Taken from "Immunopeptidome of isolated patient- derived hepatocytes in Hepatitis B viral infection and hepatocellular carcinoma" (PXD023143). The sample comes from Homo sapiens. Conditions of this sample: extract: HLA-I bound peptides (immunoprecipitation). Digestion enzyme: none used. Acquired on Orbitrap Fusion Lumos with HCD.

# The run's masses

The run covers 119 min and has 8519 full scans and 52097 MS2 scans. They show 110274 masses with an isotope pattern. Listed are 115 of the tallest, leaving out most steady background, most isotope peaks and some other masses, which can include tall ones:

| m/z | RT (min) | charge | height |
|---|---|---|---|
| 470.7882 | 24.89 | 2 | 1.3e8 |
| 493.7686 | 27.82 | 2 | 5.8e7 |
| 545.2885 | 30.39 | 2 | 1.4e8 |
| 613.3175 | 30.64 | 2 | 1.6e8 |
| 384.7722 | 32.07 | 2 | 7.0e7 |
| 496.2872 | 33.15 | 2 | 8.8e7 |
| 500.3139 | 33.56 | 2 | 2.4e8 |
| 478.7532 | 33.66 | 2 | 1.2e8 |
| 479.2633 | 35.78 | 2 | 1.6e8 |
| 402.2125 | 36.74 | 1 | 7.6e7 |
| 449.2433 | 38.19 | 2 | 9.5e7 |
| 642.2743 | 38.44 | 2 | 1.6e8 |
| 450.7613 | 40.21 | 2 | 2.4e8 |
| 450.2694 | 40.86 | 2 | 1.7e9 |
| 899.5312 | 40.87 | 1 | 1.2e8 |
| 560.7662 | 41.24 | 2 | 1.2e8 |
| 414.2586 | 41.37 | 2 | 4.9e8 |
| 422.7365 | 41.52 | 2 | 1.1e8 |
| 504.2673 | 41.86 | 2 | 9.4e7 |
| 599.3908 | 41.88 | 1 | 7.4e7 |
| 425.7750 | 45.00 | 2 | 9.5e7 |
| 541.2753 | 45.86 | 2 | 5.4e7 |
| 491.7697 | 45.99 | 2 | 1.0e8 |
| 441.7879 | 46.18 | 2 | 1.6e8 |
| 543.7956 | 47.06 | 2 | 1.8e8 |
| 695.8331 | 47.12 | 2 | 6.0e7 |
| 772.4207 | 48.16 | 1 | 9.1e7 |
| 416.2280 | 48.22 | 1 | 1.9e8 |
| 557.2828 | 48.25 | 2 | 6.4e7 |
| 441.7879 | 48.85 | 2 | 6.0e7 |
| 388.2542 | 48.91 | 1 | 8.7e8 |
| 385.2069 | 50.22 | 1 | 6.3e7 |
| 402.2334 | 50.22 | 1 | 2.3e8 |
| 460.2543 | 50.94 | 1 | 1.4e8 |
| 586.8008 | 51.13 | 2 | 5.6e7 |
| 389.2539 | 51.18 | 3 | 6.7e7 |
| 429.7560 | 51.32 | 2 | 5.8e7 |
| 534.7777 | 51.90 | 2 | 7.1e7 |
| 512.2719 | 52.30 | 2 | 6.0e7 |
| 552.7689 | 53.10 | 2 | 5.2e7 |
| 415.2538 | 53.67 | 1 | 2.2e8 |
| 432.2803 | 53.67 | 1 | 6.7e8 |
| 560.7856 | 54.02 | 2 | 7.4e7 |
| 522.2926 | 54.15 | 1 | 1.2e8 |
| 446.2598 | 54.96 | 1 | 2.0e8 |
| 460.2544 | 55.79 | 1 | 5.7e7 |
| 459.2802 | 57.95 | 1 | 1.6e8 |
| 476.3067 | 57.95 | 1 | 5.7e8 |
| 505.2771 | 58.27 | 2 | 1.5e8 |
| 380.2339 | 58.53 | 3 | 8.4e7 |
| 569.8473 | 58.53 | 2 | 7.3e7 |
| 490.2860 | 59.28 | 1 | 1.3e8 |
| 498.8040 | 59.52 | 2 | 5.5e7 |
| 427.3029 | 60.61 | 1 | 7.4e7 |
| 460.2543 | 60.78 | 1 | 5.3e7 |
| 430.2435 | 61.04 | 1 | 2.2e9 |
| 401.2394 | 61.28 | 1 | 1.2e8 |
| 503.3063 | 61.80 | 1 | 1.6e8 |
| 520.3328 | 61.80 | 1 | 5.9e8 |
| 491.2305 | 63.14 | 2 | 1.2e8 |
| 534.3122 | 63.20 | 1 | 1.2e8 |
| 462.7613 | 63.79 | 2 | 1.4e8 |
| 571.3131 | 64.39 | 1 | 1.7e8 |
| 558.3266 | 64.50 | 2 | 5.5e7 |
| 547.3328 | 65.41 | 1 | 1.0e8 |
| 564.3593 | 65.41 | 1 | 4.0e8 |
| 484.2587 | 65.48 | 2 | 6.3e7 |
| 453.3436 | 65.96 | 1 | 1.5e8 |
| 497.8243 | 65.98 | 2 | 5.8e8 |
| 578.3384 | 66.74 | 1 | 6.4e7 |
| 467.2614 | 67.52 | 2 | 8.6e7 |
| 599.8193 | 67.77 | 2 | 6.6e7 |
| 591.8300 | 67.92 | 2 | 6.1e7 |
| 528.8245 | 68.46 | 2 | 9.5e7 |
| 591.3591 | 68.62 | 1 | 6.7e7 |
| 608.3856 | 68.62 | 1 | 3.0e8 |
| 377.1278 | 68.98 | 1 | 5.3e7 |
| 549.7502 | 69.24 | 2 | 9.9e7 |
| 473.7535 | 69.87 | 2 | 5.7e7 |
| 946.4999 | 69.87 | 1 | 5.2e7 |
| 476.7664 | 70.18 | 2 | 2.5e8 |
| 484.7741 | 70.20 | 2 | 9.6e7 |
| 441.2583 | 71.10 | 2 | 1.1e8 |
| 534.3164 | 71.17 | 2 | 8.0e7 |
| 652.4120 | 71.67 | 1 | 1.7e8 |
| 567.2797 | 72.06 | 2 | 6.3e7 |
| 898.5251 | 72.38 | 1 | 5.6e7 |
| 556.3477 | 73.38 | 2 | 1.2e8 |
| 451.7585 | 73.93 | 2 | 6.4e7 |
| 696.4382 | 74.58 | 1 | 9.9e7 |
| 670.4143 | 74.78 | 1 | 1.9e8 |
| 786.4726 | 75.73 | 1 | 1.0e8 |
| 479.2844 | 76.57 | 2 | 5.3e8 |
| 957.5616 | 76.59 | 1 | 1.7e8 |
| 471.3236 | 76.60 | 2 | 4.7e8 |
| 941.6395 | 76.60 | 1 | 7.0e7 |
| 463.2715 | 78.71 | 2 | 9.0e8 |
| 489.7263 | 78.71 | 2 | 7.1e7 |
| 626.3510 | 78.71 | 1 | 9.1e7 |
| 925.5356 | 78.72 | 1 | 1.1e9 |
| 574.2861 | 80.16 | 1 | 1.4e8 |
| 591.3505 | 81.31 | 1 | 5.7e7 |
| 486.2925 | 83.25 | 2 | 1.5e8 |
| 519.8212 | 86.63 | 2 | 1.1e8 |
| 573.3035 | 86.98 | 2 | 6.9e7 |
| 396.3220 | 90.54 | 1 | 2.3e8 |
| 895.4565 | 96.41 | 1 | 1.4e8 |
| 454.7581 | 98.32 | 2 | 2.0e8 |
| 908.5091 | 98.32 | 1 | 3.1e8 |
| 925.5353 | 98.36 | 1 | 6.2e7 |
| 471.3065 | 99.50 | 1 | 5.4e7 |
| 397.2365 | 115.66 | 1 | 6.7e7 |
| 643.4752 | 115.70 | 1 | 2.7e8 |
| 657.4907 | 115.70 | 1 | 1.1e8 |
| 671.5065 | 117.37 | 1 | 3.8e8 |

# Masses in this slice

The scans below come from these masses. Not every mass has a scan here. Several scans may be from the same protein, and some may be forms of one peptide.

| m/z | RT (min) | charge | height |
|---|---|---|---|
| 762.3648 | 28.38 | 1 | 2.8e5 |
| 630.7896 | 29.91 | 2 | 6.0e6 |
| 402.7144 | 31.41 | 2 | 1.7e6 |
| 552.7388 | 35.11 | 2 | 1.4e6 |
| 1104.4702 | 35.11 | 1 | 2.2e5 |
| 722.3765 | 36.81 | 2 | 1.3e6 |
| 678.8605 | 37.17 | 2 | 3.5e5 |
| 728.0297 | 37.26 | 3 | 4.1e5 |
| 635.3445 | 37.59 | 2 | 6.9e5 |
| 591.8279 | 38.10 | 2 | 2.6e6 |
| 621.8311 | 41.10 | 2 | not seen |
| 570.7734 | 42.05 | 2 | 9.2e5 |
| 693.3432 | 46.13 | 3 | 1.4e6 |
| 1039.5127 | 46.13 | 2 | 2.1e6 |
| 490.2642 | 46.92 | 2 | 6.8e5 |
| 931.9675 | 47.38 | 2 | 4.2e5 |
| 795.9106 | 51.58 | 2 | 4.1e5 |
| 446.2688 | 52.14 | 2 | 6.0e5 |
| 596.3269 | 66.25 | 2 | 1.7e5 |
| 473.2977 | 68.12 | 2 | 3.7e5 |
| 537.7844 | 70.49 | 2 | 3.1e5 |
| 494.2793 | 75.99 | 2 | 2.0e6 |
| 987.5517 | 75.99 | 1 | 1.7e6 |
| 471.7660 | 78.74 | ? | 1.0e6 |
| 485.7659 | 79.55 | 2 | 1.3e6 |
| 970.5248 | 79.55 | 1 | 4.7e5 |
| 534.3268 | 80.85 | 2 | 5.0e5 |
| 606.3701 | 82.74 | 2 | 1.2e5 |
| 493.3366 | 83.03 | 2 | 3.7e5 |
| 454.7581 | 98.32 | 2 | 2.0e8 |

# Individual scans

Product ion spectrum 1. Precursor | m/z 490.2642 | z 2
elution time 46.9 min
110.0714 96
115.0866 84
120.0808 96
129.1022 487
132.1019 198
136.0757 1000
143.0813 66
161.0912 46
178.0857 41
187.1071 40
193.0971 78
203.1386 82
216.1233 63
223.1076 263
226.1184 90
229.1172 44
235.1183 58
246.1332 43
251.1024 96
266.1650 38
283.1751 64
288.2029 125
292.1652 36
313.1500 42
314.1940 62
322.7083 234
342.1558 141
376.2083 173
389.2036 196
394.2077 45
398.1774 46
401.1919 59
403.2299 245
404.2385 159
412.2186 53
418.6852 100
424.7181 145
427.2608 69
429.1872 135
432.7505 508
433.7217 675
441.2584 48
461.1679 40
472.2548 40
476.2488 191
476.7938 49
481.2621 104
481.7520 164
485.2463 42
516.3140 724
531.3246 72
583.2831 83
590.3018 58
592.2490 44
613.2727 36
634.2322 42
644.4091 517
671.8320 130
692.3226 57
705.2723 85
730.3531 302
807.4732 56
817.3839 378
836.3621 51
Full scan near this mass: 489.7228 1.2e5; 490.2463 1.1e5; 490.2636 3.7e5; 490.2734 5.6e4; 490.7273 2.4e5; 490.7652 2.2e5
Candidates, best first: {"DGYKLDRI": 0.99}
Source protein: Bile salt export pump (ABCB11, O95342)
Annotated peaks: {"y1+": 132.10, "Y immonium": 136.08, "int(LD)": 229.12, "y2+": 288.20, "int(YK)": 292.17, "y5-NH3++": 314.19, "y5++": 322.71, "y3+": 403.23, "y6++": 404.24, "b7++": 424.72, "y7++": 432.75, "parent-H2O++": 481.26, "parent-NH3++": 481.75, "y4+": 516.31, "y5+": 644.41, "b6+": 692.32, "y6+": 807.47}

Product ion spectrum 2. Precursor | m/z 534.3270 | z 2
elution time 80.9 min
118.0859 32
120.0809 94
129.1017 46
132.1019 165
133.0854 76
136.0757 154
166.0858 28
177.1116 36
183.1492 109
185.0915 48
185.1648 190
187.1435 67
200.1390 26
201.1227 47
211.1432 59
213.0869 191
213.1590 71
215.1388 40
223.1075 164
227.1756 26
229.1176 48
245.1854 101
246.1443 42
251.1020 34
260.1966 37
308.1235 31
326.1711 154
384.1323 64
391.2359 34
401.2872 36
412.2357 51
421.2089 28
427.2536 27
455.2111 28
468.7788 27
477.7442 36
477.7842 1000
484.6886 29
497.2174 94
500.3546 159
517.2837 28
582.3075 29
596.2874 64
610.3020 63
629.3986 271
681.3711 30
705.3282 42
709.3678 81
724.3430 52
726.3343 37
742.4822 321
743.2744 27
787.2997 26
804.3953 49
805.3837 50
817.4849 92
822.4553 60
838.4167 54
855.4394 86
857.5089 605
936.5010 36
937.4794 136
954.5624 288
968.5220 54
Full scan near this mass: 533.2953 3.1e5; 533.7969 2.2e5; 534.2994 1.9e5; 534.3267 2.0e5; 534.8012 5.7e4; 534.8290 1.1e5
Candidates, best first: {"LPDIEVRLI": 0.99}
Source protein: Keratin-like protein KRT222 (KRT222, Q8N1A0) (or a close relative)
Annotated peaks: {"y1+": 132.10, "a2+": 183.15, "int(PD-CO)": 185.09, "int(DI-CO)": 201.12, "b2+": 211.14, "int(PD)": 213.09, "y2-H2O+": 227.18, "int(DI)": 229.12, "y2+": 245.19, "b3+": 326.17, "y3+": 401.29, "b7++": 412.24, "int(PDIE)": 455.21, "b8++": 468.78, "y8++": 477.78, "y4+": 500.35, "y5+": 629.40, "y6+": 742.48, "y7+": 857.51, "y8+": 954.56}

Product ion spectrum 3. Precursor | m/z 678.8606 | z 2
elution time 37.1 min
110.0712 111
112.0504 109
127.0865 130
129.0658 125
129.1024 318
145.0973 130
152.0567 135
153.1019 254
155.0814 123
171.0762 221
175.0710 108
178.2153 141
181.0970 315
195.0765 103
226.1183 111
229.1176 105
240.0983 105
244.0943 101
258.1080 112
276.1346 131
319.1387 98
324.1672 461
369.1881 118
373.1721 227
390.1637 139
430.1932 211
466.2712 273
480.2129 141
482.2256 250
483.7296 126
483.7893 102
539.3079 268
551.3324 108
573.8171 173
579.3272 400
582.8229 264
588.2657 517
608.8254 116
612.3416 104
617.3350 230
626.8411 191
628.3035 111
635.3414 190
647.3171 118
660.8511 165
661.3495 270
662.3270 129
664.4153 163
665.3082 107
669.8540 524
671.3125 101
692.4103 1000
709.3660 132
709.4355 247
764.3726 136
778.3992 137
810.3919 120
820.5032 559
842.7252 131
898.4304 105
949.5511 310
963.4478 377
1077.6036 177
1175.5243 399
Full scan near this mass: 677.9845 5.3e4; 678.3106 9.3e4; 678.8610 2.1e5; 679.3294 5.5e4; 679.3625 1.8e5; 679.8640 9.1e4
Candidates, best first: {"[Gln->pyro-Glu]-QTRPILKEQSSS": 0.98}
Source protein: Keratin, type I cytoskeletal 16 (KRT16, P08779) (or a close relative), a common contaminant
Annotated peaks: {"y2-H2O+": 175.07, "b2-H2O+": 195.08, "b3+": 369.19, "y4-H2O+": 390.16, "b8-H2O++": 466.27, "b9++": 539.31, "a5+": 551.33, "b10-H2O++": 573.82, "b5+": 579.33, "b10++": 582.82, "b11-H2O++": 617.34, "a6+": 664.42, "y6+": 665.31, "parent-H2O++": 669.85, "b6+": 692.41, "y7+": 778.40, "b7+": 820.50, "b8+": 949.55, "b9+": 1077.60}

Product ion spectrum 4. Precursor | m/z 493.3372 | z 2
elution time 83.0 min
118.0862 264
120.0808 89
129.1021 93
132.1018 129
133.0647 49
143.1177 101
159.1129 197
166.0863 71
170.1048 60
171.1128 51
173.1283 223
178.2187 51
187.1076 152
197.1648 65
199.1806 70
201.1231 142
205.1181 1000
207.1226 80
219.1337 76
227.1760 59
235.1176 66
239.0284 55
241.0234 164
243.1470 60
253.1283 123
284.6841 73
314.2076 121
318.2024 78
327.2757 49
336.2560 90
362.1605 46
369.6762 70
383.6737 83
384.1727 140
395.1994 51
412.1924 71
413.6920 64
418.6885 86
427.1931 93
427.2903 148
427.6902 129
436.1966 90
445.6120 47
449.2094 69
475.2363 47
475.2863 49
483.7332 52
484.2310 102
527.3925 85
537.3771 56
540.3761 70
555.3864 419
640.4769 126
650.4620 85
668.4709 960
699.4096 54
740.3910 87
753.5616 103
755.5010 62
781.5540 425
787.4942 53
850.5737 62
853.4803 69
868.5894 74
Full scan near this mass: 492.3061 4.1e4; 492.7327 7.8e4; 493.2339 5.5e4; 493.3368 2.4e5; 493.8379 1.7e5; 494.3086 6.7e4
Candidates, best first: {"KLTLVIISV": 0.99}
Source protein: Bile salt export pump (ABCB11, O95342)
Annotated peaks: {"y1+": 118.09, "int(IS-CO)": 173.13, "y2-H2O+": 187.11, "int(II-CO)": 199.18, "int(IS)": 201.12, "y2+": 205.12, "int(II)": 227.18, "int(TLV)": 314.21, "y3+": 318.20, "int(LTLV)": 427.29, "a5+": 527.39, "b5-H2O+": 537.38, "b5+": 555.39, "a6+": 640.48, "b6-H2O+": 650.46, "b6+": 668.47, "a7+": 753.56, "b7+": 781.55, "b8-H2O+": 850.57, "b8+": 868.59}

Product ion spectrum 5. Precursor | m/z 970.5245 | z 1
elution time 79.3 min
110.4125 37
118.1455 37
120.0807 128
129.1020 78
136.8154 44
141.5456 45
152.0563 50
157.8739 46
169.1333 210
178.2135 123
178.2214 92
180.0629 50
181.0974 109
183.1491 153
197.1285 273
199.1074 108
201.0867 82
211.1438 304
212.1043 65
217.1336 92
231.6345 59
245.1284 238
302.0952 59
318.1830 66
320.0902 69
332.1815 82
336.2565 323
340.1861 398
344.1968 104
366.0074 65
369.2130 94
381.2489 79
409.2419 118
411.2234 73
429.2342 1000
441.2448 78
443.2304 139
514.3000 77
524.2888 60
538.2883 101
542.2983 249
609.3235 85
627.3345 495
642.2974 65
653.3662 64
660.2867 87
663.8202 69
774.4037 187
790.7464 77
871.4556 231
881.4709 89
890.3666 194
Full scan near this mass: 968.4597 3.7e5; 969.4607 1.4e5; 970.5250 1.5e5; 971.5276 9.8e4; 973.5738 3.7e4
Candidates, best first: {"VPFPTPLEA": 0.99}
Source protein: EKC/KEOPS complex subunit LAGE3 (LAGE3, Q14657)
Annotated peaks: {"F immonium": 120.08, "a2+": 169.13, "int(PT-H2O)": 181.10, "int(PL-CO)": 183.15, "b2+": 197.13, "int(PT)": 199.11, "y2-H2O+": 201.09, "int(PL)": 211.14, "int(PF-CO)": 217.13, "int(PF)": 245.13, "y3+": 332.18, "int(PLE)": 340.19, "b3+": 344.20, "int(PTPL)": 409.24, "y4-H2O+": 411.22, "y4+": 429.23, "b4+": 441.24, "int(PFPT)": 443.23, "a5+": 514.30, "b5-H2O+": 524.29, "int(PTPLE)": 538.29, "b5+": 542.30, "y6-H2O+": 609.32, "y6+": 627.33, "int(PFPTPL)": 653.37, "y7+": 774.40, "y8+": 871.46, "b8+": 881.47}

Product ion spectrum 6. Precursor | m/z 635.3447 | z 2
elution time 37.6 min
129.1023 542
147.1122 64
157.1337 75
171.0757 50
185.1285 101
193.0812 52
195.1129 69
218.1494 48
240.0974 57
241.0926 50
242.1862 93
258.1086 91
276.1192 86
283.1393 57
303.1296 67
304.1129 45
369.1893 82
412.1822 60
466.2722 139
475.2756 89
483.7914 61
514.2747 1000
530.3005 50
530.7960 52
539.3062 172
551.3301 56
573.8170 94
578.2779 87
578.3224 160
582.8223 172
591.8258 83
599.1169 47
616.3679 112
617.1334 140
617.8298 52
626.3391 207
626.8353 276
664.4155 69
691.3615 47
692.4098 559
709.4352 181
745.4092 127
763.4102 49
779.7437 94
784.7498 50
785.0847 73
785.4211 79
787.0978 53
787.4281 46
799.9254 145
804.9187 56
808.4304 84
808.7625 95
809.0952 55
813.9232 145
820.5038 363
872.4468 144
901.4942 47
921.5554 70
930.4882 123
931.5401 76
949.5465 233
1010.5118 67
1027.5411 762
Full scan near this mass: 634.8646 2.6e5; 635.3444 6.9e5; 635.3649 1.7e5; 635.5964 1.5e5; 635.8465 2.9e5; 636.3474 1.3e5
Relative to scan 3, the neutral mass is about 87.03 Da lighter. Shared peaks include scan 3's b3+, b6+, b7+, b8+, b9++ and b10++. Shifted by that mass: that scan's y6+ to 578.28 (y5+ here), y7+ to 691.36 (y6+ here).
Candidates, best first: {"[Gln->pyro-Glu]-QTRPILKEQSS": 0.99}
Source protein: Keratin, type I cytoskeletal 16 (KRT16, P08779) (or a close relative), a common contaminant
Annotated peaks: {"y2+": 193.08, "y3-H2O+": 303.13, "y3-NH3+": 304.11, "b3+": 369.19, "b8-H2O++": 466.27, "b8++": 475.28, "b9-H2O++": 530.30, "b9-NH3++": 530.80, "b9++": 539.31, "b10-H2O++": 573.82, "y5+": 578.28, "b10++": 582.82, "parent-H2O++": 626.34, "parent-NH3++": 626.84, "a6+": 664.42, "y6+": 691.36, "b6+": 692.41, "b7+": 820.50, "y8+": 901.49, "a8+": 921.56, "b8-H2O+": 931.54, "b8+": 949.55}

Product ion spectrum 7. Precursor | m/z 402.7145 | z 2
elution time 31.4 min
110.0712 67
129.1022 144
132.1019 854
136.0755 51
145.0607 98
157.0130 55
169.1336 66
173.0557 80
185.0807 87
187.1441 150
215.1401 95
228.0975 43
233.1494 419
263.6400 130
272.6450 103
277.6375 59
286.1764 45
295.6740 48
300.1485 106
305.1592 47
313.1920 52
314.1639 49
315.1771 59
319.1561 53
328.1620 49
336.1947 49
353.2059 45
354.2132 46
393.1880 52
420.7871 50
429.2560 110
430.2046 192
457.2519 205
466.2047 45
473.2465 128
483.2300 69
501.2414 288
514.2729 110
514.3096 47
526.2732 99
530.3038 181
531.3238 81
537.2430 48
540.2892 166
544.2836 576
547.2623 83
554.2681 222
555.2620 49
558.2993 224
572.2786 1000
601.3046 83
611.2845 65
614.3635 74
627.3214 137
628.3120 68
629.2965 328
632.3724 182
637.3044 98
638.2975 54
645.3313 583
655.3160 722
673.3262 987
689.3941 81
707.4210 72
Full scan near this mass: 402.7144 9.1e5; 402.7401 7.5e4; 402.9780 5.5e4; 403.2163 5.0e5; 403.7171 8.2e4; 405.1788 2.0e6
Candidates, best first: {"DGTRAATI": 0.99}
Source protein: A-kinase anchor protein 12 (AKAP12, Q02952)
Annotated peaks: {"y1+": 132.10, "a2+": 145.06, "b2+": 173.06, "y2-H2O+": 215.14, "y2+": 233.15, "b6-H2O++": 277.64, "y3-H2O+": 286.18, "int(GTR)": 315.18, "b7-H2O++": 328.16, "y7-H2O++": 336.19, "b4+": 430.20, "a5+": 473.25, "b5-H2O+": 483.23, "b5+": 501.24, "y5+": 531.32, "a6+": 544.28, "b6-H2O+": 554.27, "b6+": 572.28, "y6-H2O+": 614.36, "y6+": 632.37, "a7+": 645.33, "b7-H2O+": 655.32, "b7+": 673.33, "y7+": 689.39}

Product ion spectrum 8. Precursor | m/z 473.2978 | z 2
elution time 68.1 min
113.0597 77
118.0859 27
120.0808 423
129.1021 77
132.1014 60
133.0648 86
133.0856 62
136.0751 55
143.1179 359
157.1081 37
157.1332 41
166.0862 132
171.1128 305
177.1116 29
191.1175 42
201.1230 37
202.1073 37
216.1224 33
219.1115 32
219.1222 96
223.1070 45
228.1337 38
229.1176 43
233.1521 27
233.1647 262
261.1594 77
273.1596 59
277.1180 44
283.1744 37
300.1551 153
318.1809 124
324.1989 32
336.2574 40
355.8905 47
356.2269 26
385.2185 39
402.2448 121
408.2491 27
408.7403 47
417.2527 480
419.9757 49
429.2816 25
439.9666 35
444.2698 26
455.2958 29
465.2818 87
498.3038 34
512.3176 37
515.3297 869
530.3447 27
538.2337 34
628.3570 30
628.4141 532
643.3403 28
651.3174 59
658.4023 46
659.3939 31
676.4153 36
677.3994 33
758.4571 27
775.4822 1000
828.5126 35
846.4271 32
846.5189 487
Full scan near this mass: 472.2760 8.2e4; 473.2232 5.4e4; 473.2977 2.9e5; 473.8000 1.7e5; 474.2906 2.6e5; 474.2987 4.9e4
Candidates, best first: {"VAFILRQV": 0.99}
Source protein: Membrane-associated phosphatidylinositol transfer protein 3 (PITPNM3, Q9BZ71) (or a close relative)
Annotated peaks: {"y1+": 118.09, "F immonium": 120.08, "a2+": 143.12, "b2+": 171.11, "int(AF-CO)": 191.12, "int(AF)": 219.11, "y2-H2O+": 228.13, "y2-NH3+": 229.12, "int(FI-CO)": 233.16, "int(FI)": 261.16, "b3+": 318.18, "y3-NH3+": 385.22, "y3+": 402.24, "y4-NH3+": 498.30, "y4+": 515.33, "int(FILR)": 530.34, "y5+": 628.41, "y6-NH3+": 758.46, "y6+": 775.48, "b7+": 828.51, "y7+": 846.52}

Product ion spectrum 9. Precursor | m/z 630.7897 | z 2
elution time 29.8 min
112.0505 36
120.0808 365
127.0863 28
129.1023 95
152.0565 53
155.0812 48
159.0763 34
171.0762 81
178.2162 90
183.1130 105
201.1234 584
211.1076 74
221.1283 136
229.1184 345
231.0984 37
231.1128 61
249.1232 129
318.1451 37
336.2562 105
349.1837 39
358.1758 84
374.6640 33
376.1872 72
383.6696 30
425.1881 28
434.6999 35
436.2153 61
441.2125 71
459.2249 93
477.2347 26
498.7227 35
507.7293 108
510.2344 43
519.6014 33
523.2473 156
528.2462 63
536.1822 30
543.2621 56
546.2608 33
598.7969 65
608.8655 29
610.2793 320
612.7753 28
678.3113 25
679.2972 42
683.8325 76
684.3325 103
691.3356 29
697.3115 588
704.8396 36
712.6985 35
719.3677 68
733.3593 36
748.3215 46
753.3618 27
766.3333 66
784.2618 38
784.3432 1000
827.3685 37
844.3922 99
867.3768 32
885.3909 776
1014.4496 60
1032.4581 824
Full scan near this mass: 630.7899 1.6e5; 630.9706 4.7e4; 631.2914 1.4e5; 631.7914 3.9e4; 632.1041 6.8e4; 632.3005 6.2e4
Candidates, best first: {"EVFTSSSSSSSR": 0.99}
Source protein: Keratin, type I cytoskeletal 16 (KRT16, P08779) (or a close relative), a common contaminant
Annotated peaks: {"F immonium": 120.08, "a2+": 201.12, "b2-H2O+": 211.11, "int(FT-CO)": 221.13, "b2+": 229.12, "int(FT-H2O)": 231.11, "int(FT)": 249.12, "y3+": 349.18, "b3-H2O+": 358.18, "b3+": 376.19, "y8-H2O++": 383.67, "y4+": 436.22, "b4-H2O+": 459.22, "b4+": 477.23, "y10-H2O++": 507.73, "y5+": 523.25, "b5-H2O+": 546.26, "y6+": 610.28, "y7-H2O+": 679.30, "y7+": 697.31, "y8-H2O+": 766.33, "y8+": 784.34, "y9-H2O+": 867.38, "y9+": 885.39, "y10-H2O+": 1014.45, "y10+": 1032.46}

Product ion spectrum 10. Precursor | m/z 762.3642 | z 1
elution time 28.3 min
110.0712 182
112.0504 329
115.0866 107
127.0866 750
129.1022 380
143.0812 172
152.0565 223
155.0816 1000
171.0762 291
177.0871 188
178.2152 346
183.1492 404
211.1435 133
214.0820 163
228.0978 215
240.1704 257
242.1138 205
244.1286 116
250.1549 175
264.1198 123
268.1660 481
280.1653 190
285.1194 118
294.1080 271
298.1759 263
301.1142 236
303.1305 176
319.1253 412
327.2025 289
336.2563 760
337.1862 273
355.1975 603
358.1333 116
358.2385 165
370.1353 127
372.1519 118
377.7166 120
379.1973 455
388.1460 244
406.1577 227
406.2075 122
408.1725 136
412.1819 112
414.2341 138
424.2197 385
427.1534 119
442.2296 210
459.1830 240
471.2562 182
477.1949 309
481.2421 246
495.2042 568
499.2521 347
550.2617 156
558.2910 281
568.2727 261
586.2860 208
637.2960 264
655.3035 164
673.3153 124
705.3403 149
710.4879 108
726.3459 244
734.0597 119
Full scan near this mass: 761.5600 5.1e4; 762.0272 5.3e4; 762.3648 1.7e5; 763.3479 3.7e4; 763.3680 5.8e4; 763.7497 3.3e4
Candidates, best first: {"GPISSGSSA": 0.99}
Source protein: Prelamin-A/C (LMNA, P02545)
Annotated peaks: {"a2+": 127.09, "b2+": 155.08, "y2+": 177.09, "int(PI-CO)": 183.15, "int(PI)": 211.14, "a3+": 240.17, "y3+": 264.12, "b3+": 268.17, "int(PIS-H2O)": 280.17, "int(PIS)": 298.18, "y4-H2O+": 303.13, "int(SSGS)": 319.13, "a4+": 327.20, "b4-H2O+": 337.19, "b4+": 355.20, "y5+": 408.17, "a5+": 414.23, "b5-H2O+": 424.22, "b5+": 442.23, "a6+": 471.26, "y6-H2O+": 477.19, "b6-H2O+": 481.24, "y6+": 495.20, "b6+": 499.25, "a7+": 558.29, "b7-H2O+": 568.27, "b7+": 586.29, "b8-H2O+": 655.30, "b8+": 673.32, "y8+": 705.34}

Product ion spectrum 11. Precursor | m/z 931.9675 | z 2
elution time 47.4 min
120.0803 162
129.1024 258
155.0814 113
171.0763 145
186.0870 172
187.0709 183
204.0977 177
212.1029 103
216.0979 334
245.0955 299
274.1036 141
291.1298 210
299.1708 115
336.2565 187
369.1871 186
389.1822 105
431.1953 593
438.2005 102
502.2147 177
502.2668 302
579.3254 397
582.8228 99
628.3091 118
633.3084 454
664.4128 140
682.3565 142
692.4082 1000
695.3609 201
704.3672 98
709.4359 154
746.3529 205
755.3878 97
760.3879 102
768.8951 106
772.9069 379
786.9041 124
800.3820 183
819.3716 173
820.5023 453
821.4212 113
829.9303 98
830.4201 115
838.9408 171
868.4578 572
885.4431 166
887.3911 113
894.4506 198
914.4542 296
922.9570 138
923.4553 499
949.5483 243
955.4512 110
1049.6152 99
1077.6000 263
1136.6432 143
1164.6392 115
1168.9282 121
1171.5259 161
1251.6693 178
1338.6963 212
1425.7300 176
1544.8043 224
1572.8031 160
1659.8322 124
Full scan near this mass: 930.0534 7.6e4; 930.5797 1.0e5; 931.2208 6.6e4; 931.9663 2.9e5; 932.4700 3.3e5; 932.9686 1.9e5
Against scan 3, this peptide measures about 506.21 Da heavier. The peaks in common include scan 3's b3+, b5+, b6+, b7+, b8+, b9+ and b10++. Shifted by that mass: that scan's y6+ to 1171.53 (y11+ here).
Candidates, best first: {"[Gln->pyro-Glu]-QTRPILKEQSSSSFSQG": 0.99}
Source protein: Keratin, type I cytoskeletal 16 (KRT16, P08779) (or a close relative), a common contaminant
Annotated peaks: {"F immonium": 120.08, "y2-H2O+": 186.09, "y2-NH3+": 187.07, "y2+": 204.10, "int(QS)": 216.10, "y3-NH3+": 274.10, "y3+": 291.13, "b3+": 369.19, "y4+": 438.20, "b5+": 579.33, "b10++": 582.82, "a6+": 664.41, "b6+": 692.41, "b13-H2O++": 704.37, "b14++": 786.90, "b7+": 820.50, "b15-H2O++": 821.42, "b15++": 830.42, "b16-H2O++": 885.44, "b16++": 894.45, "parent-H2O++": 922.96, "parent-NH3++": 923.46, "b8+": 949.55, "a9+": 1049.62, "b9+": 1077.60, "a10+": 1136.64, "b10+": 1164.64, "y11+": 1171.53, "b11+": 1251.67, "b12+": 1338.70, "b13+": 1425.73, "a14+": 1544.80, "b14+": 1572.80, "b15+": 1659.83}

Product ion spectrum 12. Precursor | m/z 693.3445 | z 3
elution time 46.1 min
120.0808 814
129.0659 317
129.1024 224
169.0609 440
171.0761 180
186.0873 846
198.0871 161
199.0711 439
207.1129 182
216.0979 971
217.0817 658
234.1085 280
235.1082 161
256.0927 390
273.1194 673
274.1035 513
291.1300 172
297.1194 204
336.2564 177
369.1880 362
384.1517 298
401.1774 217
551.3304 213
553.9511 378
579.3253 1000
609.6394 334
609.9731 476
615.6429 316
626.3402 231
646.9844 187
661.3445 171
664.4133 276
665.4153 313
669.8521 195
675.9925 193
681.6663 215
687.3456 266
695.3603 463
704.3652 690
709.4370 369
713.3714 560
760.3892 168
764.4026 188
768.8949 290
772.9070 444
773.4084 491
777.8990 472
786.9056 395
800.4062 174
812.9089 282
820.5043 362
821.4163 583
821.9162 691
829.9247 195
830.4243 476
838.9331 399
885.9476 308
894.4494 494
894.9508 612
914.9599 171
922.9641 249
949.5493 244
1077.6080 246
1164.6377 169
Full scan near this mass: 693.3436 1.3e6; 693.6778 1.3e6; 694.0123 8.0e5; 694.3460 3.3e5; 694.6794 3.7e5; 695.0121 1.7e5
Against scan 11, the neutral mass is about 215.09 Da heavier. Shared peaks include that scan's b5+, b7+, b8+, b9+, b10+, b14++, b15++ and b16++.
Candidates, best first: {"[Gln->pyro-Glu]-QTRPILKEQSSSSFSQGQS": 0.99}
Source protein: Keratin, type I cytoskeletal 16 (KRT16, P08779) (or a close relative), a common contaminant
Annotated peaks: {"F immonium": 120.08, "int(QG)": 186.09, "int(SF-CO)": 207.11, "y2-H2O+": 216.10, "y2-NH3+": 217.08, "y2+": 234.11, "int(SF)": 235.11, "y3-H2O+": 273.12, "y3-NH3+": 274.10, "y3+": 291.13, "b3+": 369.19, "y4-H2O+": 401.18, "a5+": 551.33, "b5+": 579.33, "b11++": 626.34, "b12-NH3++": 661.34, "b12++": 669.85, "parent-H2O+++": 687.35, "b13-H2O++": 704.37, "b13++": 713.37, "b14-H2O++": 777.90, "b14++": 786.91, "b7+": 820.50, "b15-H2O++": 821.42, "b15-H2O++ isotope": 821.92, "b15++": 830.42, "b16++": 894.45, "b16++ isotope": 894.95, "b17++": 922.96, "b8+": 949.55, "b9+": 1077.61, "b10+": 1164.64}

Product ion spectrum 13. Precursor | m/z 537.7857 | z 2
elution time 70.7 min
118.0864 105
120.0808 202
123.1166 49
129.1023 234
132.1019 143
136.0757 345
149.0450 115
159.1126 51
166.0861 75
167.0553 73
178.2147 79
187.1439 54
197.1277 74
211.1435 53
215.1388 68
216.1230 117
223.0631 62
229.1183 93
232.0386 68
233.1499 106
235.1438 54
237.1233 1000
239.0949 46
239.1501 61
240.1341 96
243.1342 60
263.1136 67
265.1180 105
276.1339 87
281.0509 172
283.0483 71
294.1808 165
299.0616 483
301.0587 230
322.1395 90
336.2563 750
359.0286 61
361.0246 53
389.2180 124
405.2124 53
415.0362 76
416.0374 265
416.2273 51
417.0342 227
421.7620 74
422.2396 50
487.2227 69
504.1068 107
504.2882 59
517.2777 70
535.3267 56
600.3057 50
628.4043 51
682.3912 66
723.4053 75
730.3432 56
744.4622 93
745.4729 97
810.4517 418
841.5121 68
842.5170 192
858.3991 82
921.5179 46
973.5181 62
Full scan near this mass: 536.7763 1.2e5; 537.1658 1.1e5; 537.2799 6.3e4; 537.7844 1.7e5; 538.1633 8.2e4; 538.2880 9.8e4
Candidates, best first: {"TYGAFLQKF": 0.99}
Source protein: Exocyst complex component 7 (EXOC7, Q9UPT5)
Annotated peaks: {"F immonium": 120.08, "Y immonium": 136.08, "y1+": 166.09, "a2+": 237.12, "b2+": 265.12, "int(GAF)": 276.13, "y2+": 294.18, "b3+": 322.14, "int(FLQ)": 389.22, "y3-NH3+": 405.21, "y3+": 422.24, "y4+": 535.33, "y5+": 682.39, "y7+": 810.45, "y8+": 973.52}

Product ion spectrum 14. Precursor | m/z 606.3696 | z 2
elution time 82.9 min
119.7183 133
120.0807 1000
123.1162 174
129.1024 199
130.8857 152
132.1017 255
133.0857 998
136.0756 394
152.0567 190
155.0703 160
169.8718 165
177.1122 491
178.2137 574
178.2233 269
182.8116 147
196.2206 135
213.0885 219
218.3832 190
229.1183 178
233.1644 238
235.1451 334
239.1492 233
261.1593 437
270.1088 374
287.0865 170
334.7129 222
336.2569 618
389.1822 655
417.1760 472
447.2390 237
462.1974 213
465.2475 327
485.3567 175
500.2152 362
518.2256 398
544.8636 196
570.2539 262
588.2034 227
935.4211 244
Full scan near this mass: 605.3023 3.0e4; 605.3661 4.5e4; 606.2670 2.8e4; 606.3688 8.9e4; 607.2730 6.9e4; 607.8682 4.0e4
Candidates, best first: unidentified

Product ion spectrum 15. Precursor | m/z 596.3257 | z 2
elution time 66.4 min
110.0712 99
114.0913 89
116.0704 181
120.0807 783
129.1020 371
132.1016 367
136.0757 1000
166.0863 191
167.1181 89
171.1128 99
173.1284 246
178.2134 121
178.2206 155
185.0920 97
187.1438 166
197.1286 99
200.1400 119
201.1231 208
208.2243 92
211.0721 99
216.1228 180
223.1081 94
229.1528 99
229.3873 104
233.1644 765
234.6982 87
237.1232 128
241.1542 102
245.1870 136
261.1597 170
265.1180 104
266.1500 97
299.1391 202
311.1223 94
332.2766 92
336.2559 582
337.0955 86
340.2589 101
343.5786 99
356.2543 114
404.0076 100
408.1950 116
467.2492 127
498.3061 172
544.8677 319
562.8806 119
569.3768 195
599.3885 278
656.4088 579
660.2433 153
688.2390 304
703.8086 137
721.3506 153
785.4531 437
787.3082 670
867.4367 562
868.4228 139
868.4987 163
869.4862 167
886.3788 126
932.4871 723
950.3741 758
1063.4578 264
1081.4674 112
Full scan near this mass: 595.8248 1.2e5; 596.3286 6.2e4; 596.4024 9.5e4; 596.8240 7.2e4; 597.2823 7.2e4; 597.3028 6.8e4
Candidates, best first: unknown

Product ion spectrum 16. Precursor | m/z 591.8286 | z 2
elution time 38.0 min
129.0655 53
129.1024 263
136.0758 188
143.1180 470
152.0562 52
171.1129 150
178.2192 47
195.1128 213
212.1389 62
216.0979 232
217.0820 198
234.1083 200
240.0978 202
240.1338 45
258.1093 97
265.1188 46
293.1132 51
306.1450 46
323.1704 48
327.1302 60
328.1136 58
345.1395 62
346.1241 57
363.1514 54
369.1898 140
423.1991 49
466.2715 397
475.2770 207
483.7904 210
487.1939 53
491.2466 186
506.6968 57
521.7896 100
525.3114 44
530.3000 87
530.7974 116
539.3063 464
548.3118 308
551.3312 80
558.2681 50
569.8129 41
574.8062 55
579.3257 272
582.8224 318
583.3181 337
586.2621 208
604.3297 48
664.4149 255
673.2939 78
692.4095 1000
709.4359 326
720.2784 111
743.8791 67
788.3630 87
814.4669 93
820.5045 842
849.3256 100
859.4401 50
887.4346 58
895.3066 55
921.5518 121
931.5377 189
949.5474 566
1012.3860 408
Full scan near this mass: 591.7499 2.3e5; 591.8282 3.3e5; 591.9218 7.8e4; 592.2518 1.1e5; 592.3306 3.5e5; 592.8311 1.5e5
Compared with scan 6, the neutral mass is about 87.03 Da lighter. Shared peaks include scan 6's b3+, b6+, b7+, b8+, b8++ and b9++. Shifted by that mass: scan 6's y5+ to 491.25 (y4+ here), y6+ to 604.33 (y5+ here), y8+ to 814.47 (y7+ here).
Candidates, best first: {"[Gln->pyro-Glu]-QTRPILKEQS": 0.99}
Source protein: Keratin, type I cytoskeletal 16 (KRT16, P08779) (or a close relative), a common contaminant
Annotated peaks: {"y2-H2O+": 216.10, "y2-NH3+": 217.08, "y2+": 234.11, "int(EQ-H2O)": 240.10, "int(EQ)": 258.11, "y3-H2O+": 345.14, "y3-NH3+": 346.12, "y3+": 363.15, "b3+": 369.19, "b8-H2O++": 466.27, "b8++": 475.28, "y4+": 491.25, "b9-H2O++": 530.30, "b9-NH3++": 530.80, "b9++": 539.31, "a5+": 551.33, "b5+": 579.33, "parent-H2O++": 582.82, "parent-NH3++": 583.32, "y5+": 604.33, "a6+": 664.41, "b6+": 692.41, "y7+": 814.47, "b7+": 820.50, "a8+": 921.55, "b8-H2O+": 931.54, "b8+": 949.55}

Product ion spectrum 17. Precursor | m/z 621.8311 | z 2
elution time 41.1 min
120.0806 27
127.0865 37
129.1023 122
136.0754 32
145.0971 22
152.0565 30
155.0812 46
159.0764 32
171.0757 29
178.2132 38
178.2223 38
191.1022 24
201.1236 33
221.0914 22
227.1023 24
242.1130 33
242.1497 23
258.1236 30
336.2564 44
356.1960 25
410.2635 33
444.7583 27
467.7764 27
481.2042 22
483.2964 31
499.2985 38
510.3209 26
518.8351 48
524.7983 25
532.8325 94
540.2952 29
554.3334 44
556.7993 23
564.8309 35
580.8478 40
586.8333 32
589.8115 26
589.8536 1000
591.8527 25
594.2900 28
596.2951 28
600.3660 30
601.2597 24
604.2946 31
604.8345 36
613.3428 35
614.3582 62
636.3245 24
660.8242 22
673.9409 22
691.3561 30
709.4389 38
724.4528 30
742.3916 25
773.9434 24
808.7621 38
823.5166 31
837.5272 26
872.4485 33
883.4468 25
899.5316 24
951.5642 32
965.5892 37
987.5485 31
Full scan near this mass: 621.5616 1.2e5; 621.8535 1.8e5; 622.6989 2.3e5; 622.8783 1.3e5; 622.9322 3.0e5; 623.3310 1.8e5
Candidates, best first: unknown

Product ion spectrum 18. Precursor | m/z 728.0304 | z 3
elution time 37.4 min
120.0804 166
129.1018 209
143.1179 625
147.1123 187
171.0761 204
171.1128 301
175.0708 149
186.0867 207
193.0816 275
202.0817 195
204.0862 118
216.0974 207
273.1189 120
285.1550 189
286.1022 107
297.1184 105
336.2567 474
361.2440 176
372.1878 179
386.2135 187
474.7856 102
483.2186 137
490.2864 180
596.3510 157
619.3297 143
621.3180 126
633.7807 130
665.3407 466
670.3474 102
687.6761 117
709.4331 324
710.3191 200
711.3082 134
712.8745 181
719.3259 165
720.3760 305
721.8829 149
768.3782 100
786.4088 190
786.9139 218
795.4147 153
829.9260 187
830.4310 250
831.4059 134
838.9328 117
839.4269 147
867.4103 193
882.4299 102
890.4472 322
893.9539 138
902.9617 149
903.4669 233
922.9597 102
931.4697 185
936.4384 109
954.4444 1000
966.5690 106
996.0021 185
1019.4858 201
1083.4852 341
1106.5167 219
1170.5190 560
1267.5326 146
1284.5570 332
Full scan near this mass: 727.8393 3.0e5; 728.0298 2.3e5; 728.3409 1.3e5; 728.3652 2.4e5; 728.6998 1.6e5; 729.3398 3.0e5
Candidates, best first: {"QTRPILKEQSSSSFSQGQSS": 0.99}
Source protein: Keratin, type I cytoskeletal 16 (KRT16, P08779) (or a close relative), a common contaminant
Annotated peaks: {"F immonium": 120.08, "y2-H2O+": 175.07, "y2+": 193.08, "int(SQG)": 273.12, "b3+": 386.21, "b8-H2O++": 474.79, "b5+": 596.35, "b6+": 709.43, "b13-H2O++": 712.87, "b13++": 721.88, "b14-H2O++": 786.41, "b14-H2O++ isotope": 786.91, "b14++": 795.41, "b15-H2O++": 829.93, "b15-H2O++ isotope": 830.43, "b15++": 838.93, "b15++ isotope": 839.43, "b16-H2O++": 893.95, "b16++": 902.96, "b16++ isotope": 903.47, "b17-NH3++": 922.96, "b17++": 931.47, "b8+": 966.57}

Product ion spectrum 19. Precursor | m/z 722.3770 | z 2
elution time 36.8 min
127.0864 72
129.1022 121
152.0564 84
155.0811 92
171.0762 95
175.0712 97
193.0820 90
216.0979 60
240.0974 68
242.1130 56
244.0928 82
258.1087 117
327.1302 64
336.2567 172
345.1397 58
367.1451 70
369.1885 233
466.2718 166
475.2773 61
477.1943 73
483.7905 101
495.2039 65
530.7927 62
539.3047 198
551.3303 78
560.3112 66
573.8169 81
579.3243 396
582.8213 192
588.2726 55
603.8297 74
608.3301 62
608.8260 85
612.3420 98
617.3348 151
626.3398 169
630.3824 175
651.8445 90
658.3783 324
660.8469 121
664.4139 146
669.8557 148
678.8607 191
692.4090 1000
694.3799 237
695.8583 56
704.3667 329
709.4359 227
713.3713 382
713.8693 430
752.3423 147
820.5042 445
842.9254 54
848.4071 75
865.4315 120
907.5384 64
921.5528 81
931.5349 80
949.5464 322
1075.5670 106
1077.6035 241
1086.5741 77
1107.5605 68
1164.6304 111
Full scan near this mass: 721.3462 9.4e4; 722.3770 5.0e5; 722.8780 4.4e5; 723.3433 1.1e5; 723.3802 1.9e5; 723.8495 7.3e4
Relative to scan 3, this peptide measures about 87.03 Da heavier. Shared peaks include scan 3's b3+, b5+, b6+, b7+, b8+, b9+, b9++ and b10++. Moved by the same mass: scan 3's y6+ to 752.34 (y7+ here), y7+ to 865.43 (y8+ here).
Candidates, best first: {"[Gln->pyro-Glu]-QTRPILKEQSSSS": 0.99}
Source protein: Keratin, type I cytoskeletal 16 (KRT16, P08779) (or a close relative), a common contaminant
Annotated peaks: {"y2-H2O+": 175.07, "y2+": 193.08, "int(QS)": 216.10, "int(EQ-H2O)": 240.10, "int(EQ)": 258.11, "int(EQS-H2O)": 327.13, "int(EQS)": 345.14, "y4+": 367.15, "b3+": 369.19, "b8-H2O++": 466.27, "b8++": 475.28, "y5-H2O+": 477.19, "y5+": 495.20, "b9-NH3++": 530.79, "b9++": 539.30, "a5+": 551.33, "b10-H2O++": 573.82, "b5+": 579.32, "b10++": 582.82, "b11-H2O++": 617.33, "b11++": 626.34, "b12-H2O++": 660.85, "a6+": 664.41, "b12++": 669.86, "b6+": 692.41, "parent-H2O++": 713.37, "parent-NH3++": 713.87, "y7+": 752.34, "b7+": 820.50, "y8-NH3+": 848.41, "y8+": 865.43, "a8+": 921.55, "b8-H2O+": 931.53, "b8+": 949.55, "y10+": 1075.57, "b9+": 1077.60, "b10+": 1164.63}

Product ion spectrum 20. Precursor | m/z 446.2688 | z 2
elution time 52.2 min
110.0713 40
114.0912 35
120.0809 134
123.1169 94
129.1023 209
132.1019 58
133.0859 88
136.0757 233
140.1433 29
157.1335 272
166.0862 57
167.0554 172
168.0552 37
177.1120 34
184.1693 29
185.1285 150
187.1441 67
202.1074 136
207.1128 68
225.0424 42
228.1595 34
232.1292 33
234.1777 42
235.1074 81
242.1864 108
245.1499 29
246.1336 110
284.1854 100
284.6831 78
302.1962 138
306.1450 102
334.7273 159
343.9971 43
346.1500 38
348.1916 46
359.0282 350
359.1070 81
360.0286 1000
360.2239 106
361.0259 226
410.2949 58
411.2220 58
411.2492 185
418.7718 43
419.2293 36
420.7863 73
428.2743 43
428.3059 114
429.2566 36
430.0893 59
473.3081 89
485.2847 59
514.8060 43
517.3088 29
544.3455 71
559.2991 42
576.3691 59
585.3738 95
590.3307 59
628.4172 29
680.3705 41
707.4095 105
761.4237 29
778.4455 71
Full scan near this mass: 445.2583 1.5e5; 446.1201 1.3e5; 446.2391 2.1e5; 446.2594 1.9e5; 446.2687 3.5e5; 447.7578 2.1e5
Candidates, best first: {"IAYALKNV": 0.99}
Source protein: Nuclear RNA export factor 3 (NXF3, Q9H4D5)
Annotated peaks: {"Y immonium": 136.08, "a2+": 157.13, "b2+": 185.13, "y2+": 232.13, "b3+": 348.19, "y3+": 360.22, "b4+": 419.23, "y4+": 473.31, "y5+": 544.35, "y6+": 707.41, "y7-NH3+": 761.42, "y7+": 778.45}

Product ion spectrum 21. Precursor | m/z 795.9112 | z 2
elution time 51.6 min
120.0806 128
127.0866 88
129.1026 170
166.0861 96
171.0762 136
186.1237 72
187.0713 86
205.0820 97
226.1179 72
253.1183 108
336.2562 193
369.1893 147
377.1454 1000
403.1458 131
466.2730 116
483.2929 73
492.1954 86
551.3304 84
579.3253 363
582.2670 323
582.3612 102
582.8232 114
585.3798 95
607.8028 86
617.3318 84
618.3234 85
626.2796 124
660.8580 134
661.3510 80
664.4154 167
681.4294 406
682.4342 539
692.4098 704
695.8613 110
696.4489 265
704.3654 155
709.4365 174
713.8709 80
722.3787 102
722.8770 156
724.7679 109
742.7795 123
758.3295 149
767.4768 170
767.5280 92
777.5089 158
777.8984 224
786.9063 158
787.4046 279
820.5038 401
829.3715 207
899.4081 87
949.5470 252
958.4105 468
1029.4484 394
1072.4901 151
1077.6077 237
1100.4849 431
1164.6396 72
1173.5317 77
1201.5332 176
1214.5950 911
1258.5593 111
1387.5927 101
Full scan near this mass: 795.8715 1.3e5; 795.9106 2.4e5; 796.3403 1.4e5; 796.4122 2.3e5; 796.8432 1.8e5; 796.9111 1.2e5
Against scan 19, the neutral mass is about 147.07 Da heavier. The peaks in common include that scan's b3+, b5+, b6+, b7+, b8+, b9+, b10+ and b10++. Moved by the same mass: scan 19's y7+ to 899.41 (y8+ here).
Candidates, best first: {"[Gln->pyro-Glu]-QTRPILKEQSSSSF": 0.99}
Source protein: Keratin, type I cytoskeletal 16 (KRT16, P08779) (or a close relative), a common contaminant
Annotated peaks: {"F immonium": 120.08, "y1+": 166.09, "y2+": 253.12, "b3+": 369.19, "b8-H2O++": 466.27, "a5+": 551.33, "b5+": 579.33, "b10++": 582.82, "b11-H2O++": 617.33, "a6+": 664.42, "b6+": 692.41, "b13-H2O++": 704.37, "parent-H2O++": 786.91, "parent-NH3++": 787.40, "b7+": 820.50, "y8+": 899.41, "b8+": 949.55, "b9+": 1077.61, "b10+": 1164.64}

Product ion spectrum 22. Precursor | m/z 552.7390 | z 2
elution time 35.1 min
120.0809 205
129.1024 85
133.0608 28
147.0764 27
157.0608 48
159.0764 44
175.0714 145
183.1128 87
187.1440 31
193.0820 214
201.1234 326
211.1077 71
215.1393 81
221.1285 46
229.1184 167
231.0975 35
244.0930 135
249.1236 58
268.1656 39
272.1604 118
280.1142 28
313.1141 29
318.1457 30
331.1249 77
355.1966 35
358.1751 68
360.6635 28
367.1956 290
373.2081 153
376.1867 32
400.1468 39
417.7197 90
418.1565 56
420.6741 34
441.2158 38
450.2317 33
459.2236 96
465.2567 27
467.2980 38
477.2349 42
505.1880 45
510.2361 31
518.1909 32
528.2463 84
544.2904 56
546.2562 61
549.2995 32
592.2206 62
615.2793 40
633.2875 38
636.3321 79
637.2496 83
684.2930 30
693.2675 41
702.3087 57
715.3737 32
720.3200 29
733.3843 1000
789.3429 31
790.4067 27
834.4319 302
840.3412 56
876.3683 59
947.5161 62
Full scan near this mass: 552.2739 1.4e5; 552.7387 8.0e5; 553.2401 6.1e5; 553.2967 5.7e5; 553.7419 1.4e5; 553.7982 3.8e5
Compared with scan 9, this peptide measures about 156.10 Da lighter. Recurring here: that scan's b2+, b3+ and b4+. Moved by the same mass: scan 9's y3+ to 193.08 (y2+ here), y4+ to 280.11 (y3+ here).
Candidates, best first: {"EVFTSSSSSSS": 0.95}
Source protein: Keratin, type I cytoskeletal 16 (KRT16, P08779) (or a close relative), a common contaminant
Annotated peaks: {"F immonium": 120.08, "y2-H2O+": 175.07, "y2+": 193.08, "a2+": 201.12, "b2-H2O+": 211.11, "b2+": 229.12, "y3+": 280.11, "b3-H2O+": 358.18, "b3+": 376.19, "b4-H2O+": 459.22, "b4+": 477.23, "b5-H2O+": 546.26, "b6-H2O+": 633.29, "b7-H2O+": 720.32}

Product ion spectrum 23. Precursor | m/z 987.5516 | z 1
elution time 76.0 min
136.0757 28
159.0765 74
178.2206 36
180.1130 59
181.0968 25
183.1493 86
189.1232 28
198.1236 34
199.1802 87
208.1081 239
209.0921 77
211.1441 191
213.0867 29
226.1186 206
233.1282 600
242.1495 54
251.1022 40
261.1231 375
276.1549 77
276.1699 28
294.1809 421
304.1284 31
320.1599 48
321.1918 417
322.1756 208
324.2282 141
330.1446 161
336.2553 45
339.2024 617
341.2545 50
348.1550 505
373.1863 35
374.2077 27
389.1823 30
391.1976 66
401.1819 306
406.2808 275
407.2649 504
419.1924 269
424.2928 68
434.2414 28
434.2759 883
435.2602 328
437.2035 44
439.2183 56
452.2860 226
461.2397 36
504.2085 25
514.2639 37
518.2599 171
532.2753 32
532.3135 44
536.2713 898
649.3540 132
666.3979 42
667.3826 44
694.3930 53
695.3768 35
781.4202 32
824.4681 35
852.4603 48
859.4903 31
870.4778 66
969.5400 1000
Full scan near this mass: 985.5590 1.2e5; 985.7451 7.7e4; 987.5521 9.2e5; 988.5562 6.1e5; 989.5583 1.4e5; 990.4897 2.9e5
Candidates, best first: {"QPLLPYSAV": 0.99}
Source protein: Coiled-coil domain-containing protein 71 (CCDC71, Q8IV32)
Annotated peaks: {"Y immonium": 136.08, "int(SA)": 159.08, "int(PL-CO)": 183.15, "y2+": 189.12, "a2+": 198.12, "int(PL)": 211.14, "b2+": 226.12, "int(PY-CO)": 233.13, "int(YS)": 251.10, "int(PY)": 261.12, "y3+": 276.15, "int(PLL)": 324.23, "int(PYS-H2O)": 330.14, "b3+": 339.20, "int(PYS)": 348.16, "int(LPY)": 374.21, "int(PYSA)": 419.19, "a4+": 424.29, "b4-H2O+": 434.28, "b4-NH3+": 435.26, "y4+": 439.22, "b4+": 452.29, "int(LPYS)": 461.24, "y5-H2O+": 518.26, "b5-NH3+": 532.31, "y5+": 536.27, "y6+": 649.35, "b6-H2O+": 694.39, "b6-NH3+": 695.38, "b7-H2O+": 781.42, "b8-H2O+": 852.46, "y8+": 859.49, "b8+": 870.48, "parent-H2O+": 969.54}

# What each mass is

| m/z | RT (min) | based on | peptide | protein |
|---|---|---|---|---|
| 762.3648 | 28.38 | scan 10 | GPISSGSSA | LMNA |
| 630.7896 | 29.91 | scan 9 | EVFTSSSSSSSR | KRT16 (or a close relative), a contaminant |
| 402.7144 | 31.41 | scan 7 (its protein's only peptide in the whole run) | DGTRAATI | AKAP12 (rests on one peptide) |
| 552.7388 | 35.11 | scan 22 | EVFTSSSSSSS | KRT16 (or a close relative), a contaminant |
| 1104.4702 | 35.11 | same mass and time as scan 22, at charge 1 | EVFTSSSSSSS | KRT16 (or a close relative), a contaminant |
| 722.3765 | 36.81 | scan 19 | [Gln->pyro-Glu]-QTRPILKEQSSSS | KRT16 (or a close relative), a contaminant |
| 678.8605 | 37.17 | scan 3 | [Gln->pyro-Glu]-QTRPILKEQSSS | KRT16 (or a close relative), a contaminant |
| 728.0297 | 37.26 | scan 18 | QTRPILKEQSSSSFSQGQSS | KRT16 (or a close relative), a contaminant |
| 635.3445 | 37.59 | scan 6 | [Gln->pyro-Glu]-QTRPILKEQSS | KRT16 (or a close relative), a contaminant |
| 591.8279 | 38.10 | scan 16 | [Gln->pyro-Glu]-QTRPILKEQS | KRT16 (or a close relative), a contaminant |
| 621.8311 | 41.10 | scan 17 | unknown | - |
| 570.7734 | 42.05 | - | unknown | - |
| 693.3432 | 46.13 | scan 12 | [Gln->pyro-Glu]-QTRPILKEQSSSSFSQGQS | KRT16 (or a close relative), a contaminant |
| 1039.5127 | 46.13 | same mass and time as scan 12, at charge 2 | [Gln->pyro-Glu]-QTRPILKEQSSSSFSQGQS | KRT16 (or a close relative), a contaminant |
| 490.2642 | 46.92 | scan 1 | DGYKLDRI | ABCB11 |
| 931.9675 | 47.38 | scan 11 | [Gln->pyro-Glu]-QTRPILKEQSSSSFSQG | KRT16 (or a close relative), a contaminant |
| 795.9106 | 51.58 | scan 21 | [Gln->pyro-Glu]-QTRPILKEQSSSSF | KRT16 (or a close relative), a contaminant |
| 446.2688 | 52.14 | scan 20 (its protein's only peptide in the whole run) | IAYALKNV | NXF3 (rests on one peptide) |
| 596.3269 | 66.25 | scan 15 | unknown | - |
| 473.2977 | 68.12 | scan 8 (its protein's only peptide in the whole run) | VAFILRQV | PITPNM3 (or a close relative) (rests on one peptide) |
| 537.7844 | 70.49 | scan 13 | TYGAFLQKF | EXOC7 |
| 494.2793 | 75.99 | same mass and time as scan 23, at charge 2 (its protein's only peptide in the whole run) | QPLLPYSAV | CCDC71 (rests on one peptide) |
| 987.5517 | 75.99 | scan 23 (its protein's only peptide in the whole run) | QPLLPYSAV | CCDC71 (rests on one peptide) |
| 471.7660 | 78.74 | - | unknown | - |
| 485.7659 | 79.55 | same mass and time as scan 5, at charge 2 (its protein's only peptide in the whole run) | VPFPTPLEA | LAGE3 (rests on one peptide) |
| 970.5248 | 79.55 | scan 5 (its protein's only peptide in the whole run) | VPFPTPLEA | LAGE3 (rests on one peptide) |
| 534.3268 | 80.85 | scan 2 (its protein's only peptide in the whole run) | LPDIEVRLI | KRT222 (or a close relative) (rests on one peptide) |
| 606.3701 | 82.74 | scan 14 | unknown | - |
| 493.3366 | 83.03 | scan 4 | KLTLVIISV | ABCB11 |
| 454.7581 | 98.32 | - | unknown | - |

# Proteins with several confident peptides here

- Scans 1 and 4: 2 peptides of Bile salt export pump (ABCB11, O95342). These scans cover residues 240-248 and 409-416 of its 1321 residues.
- Scans 3, 6, 9, 11, 12, 16, 18, 19, 21 and 22: 10 peptides of Keratin, type I cytoskeletal 16 (KRT16, P08779), a common contaminant. These scans cover residues 442-473 of its 473 residues.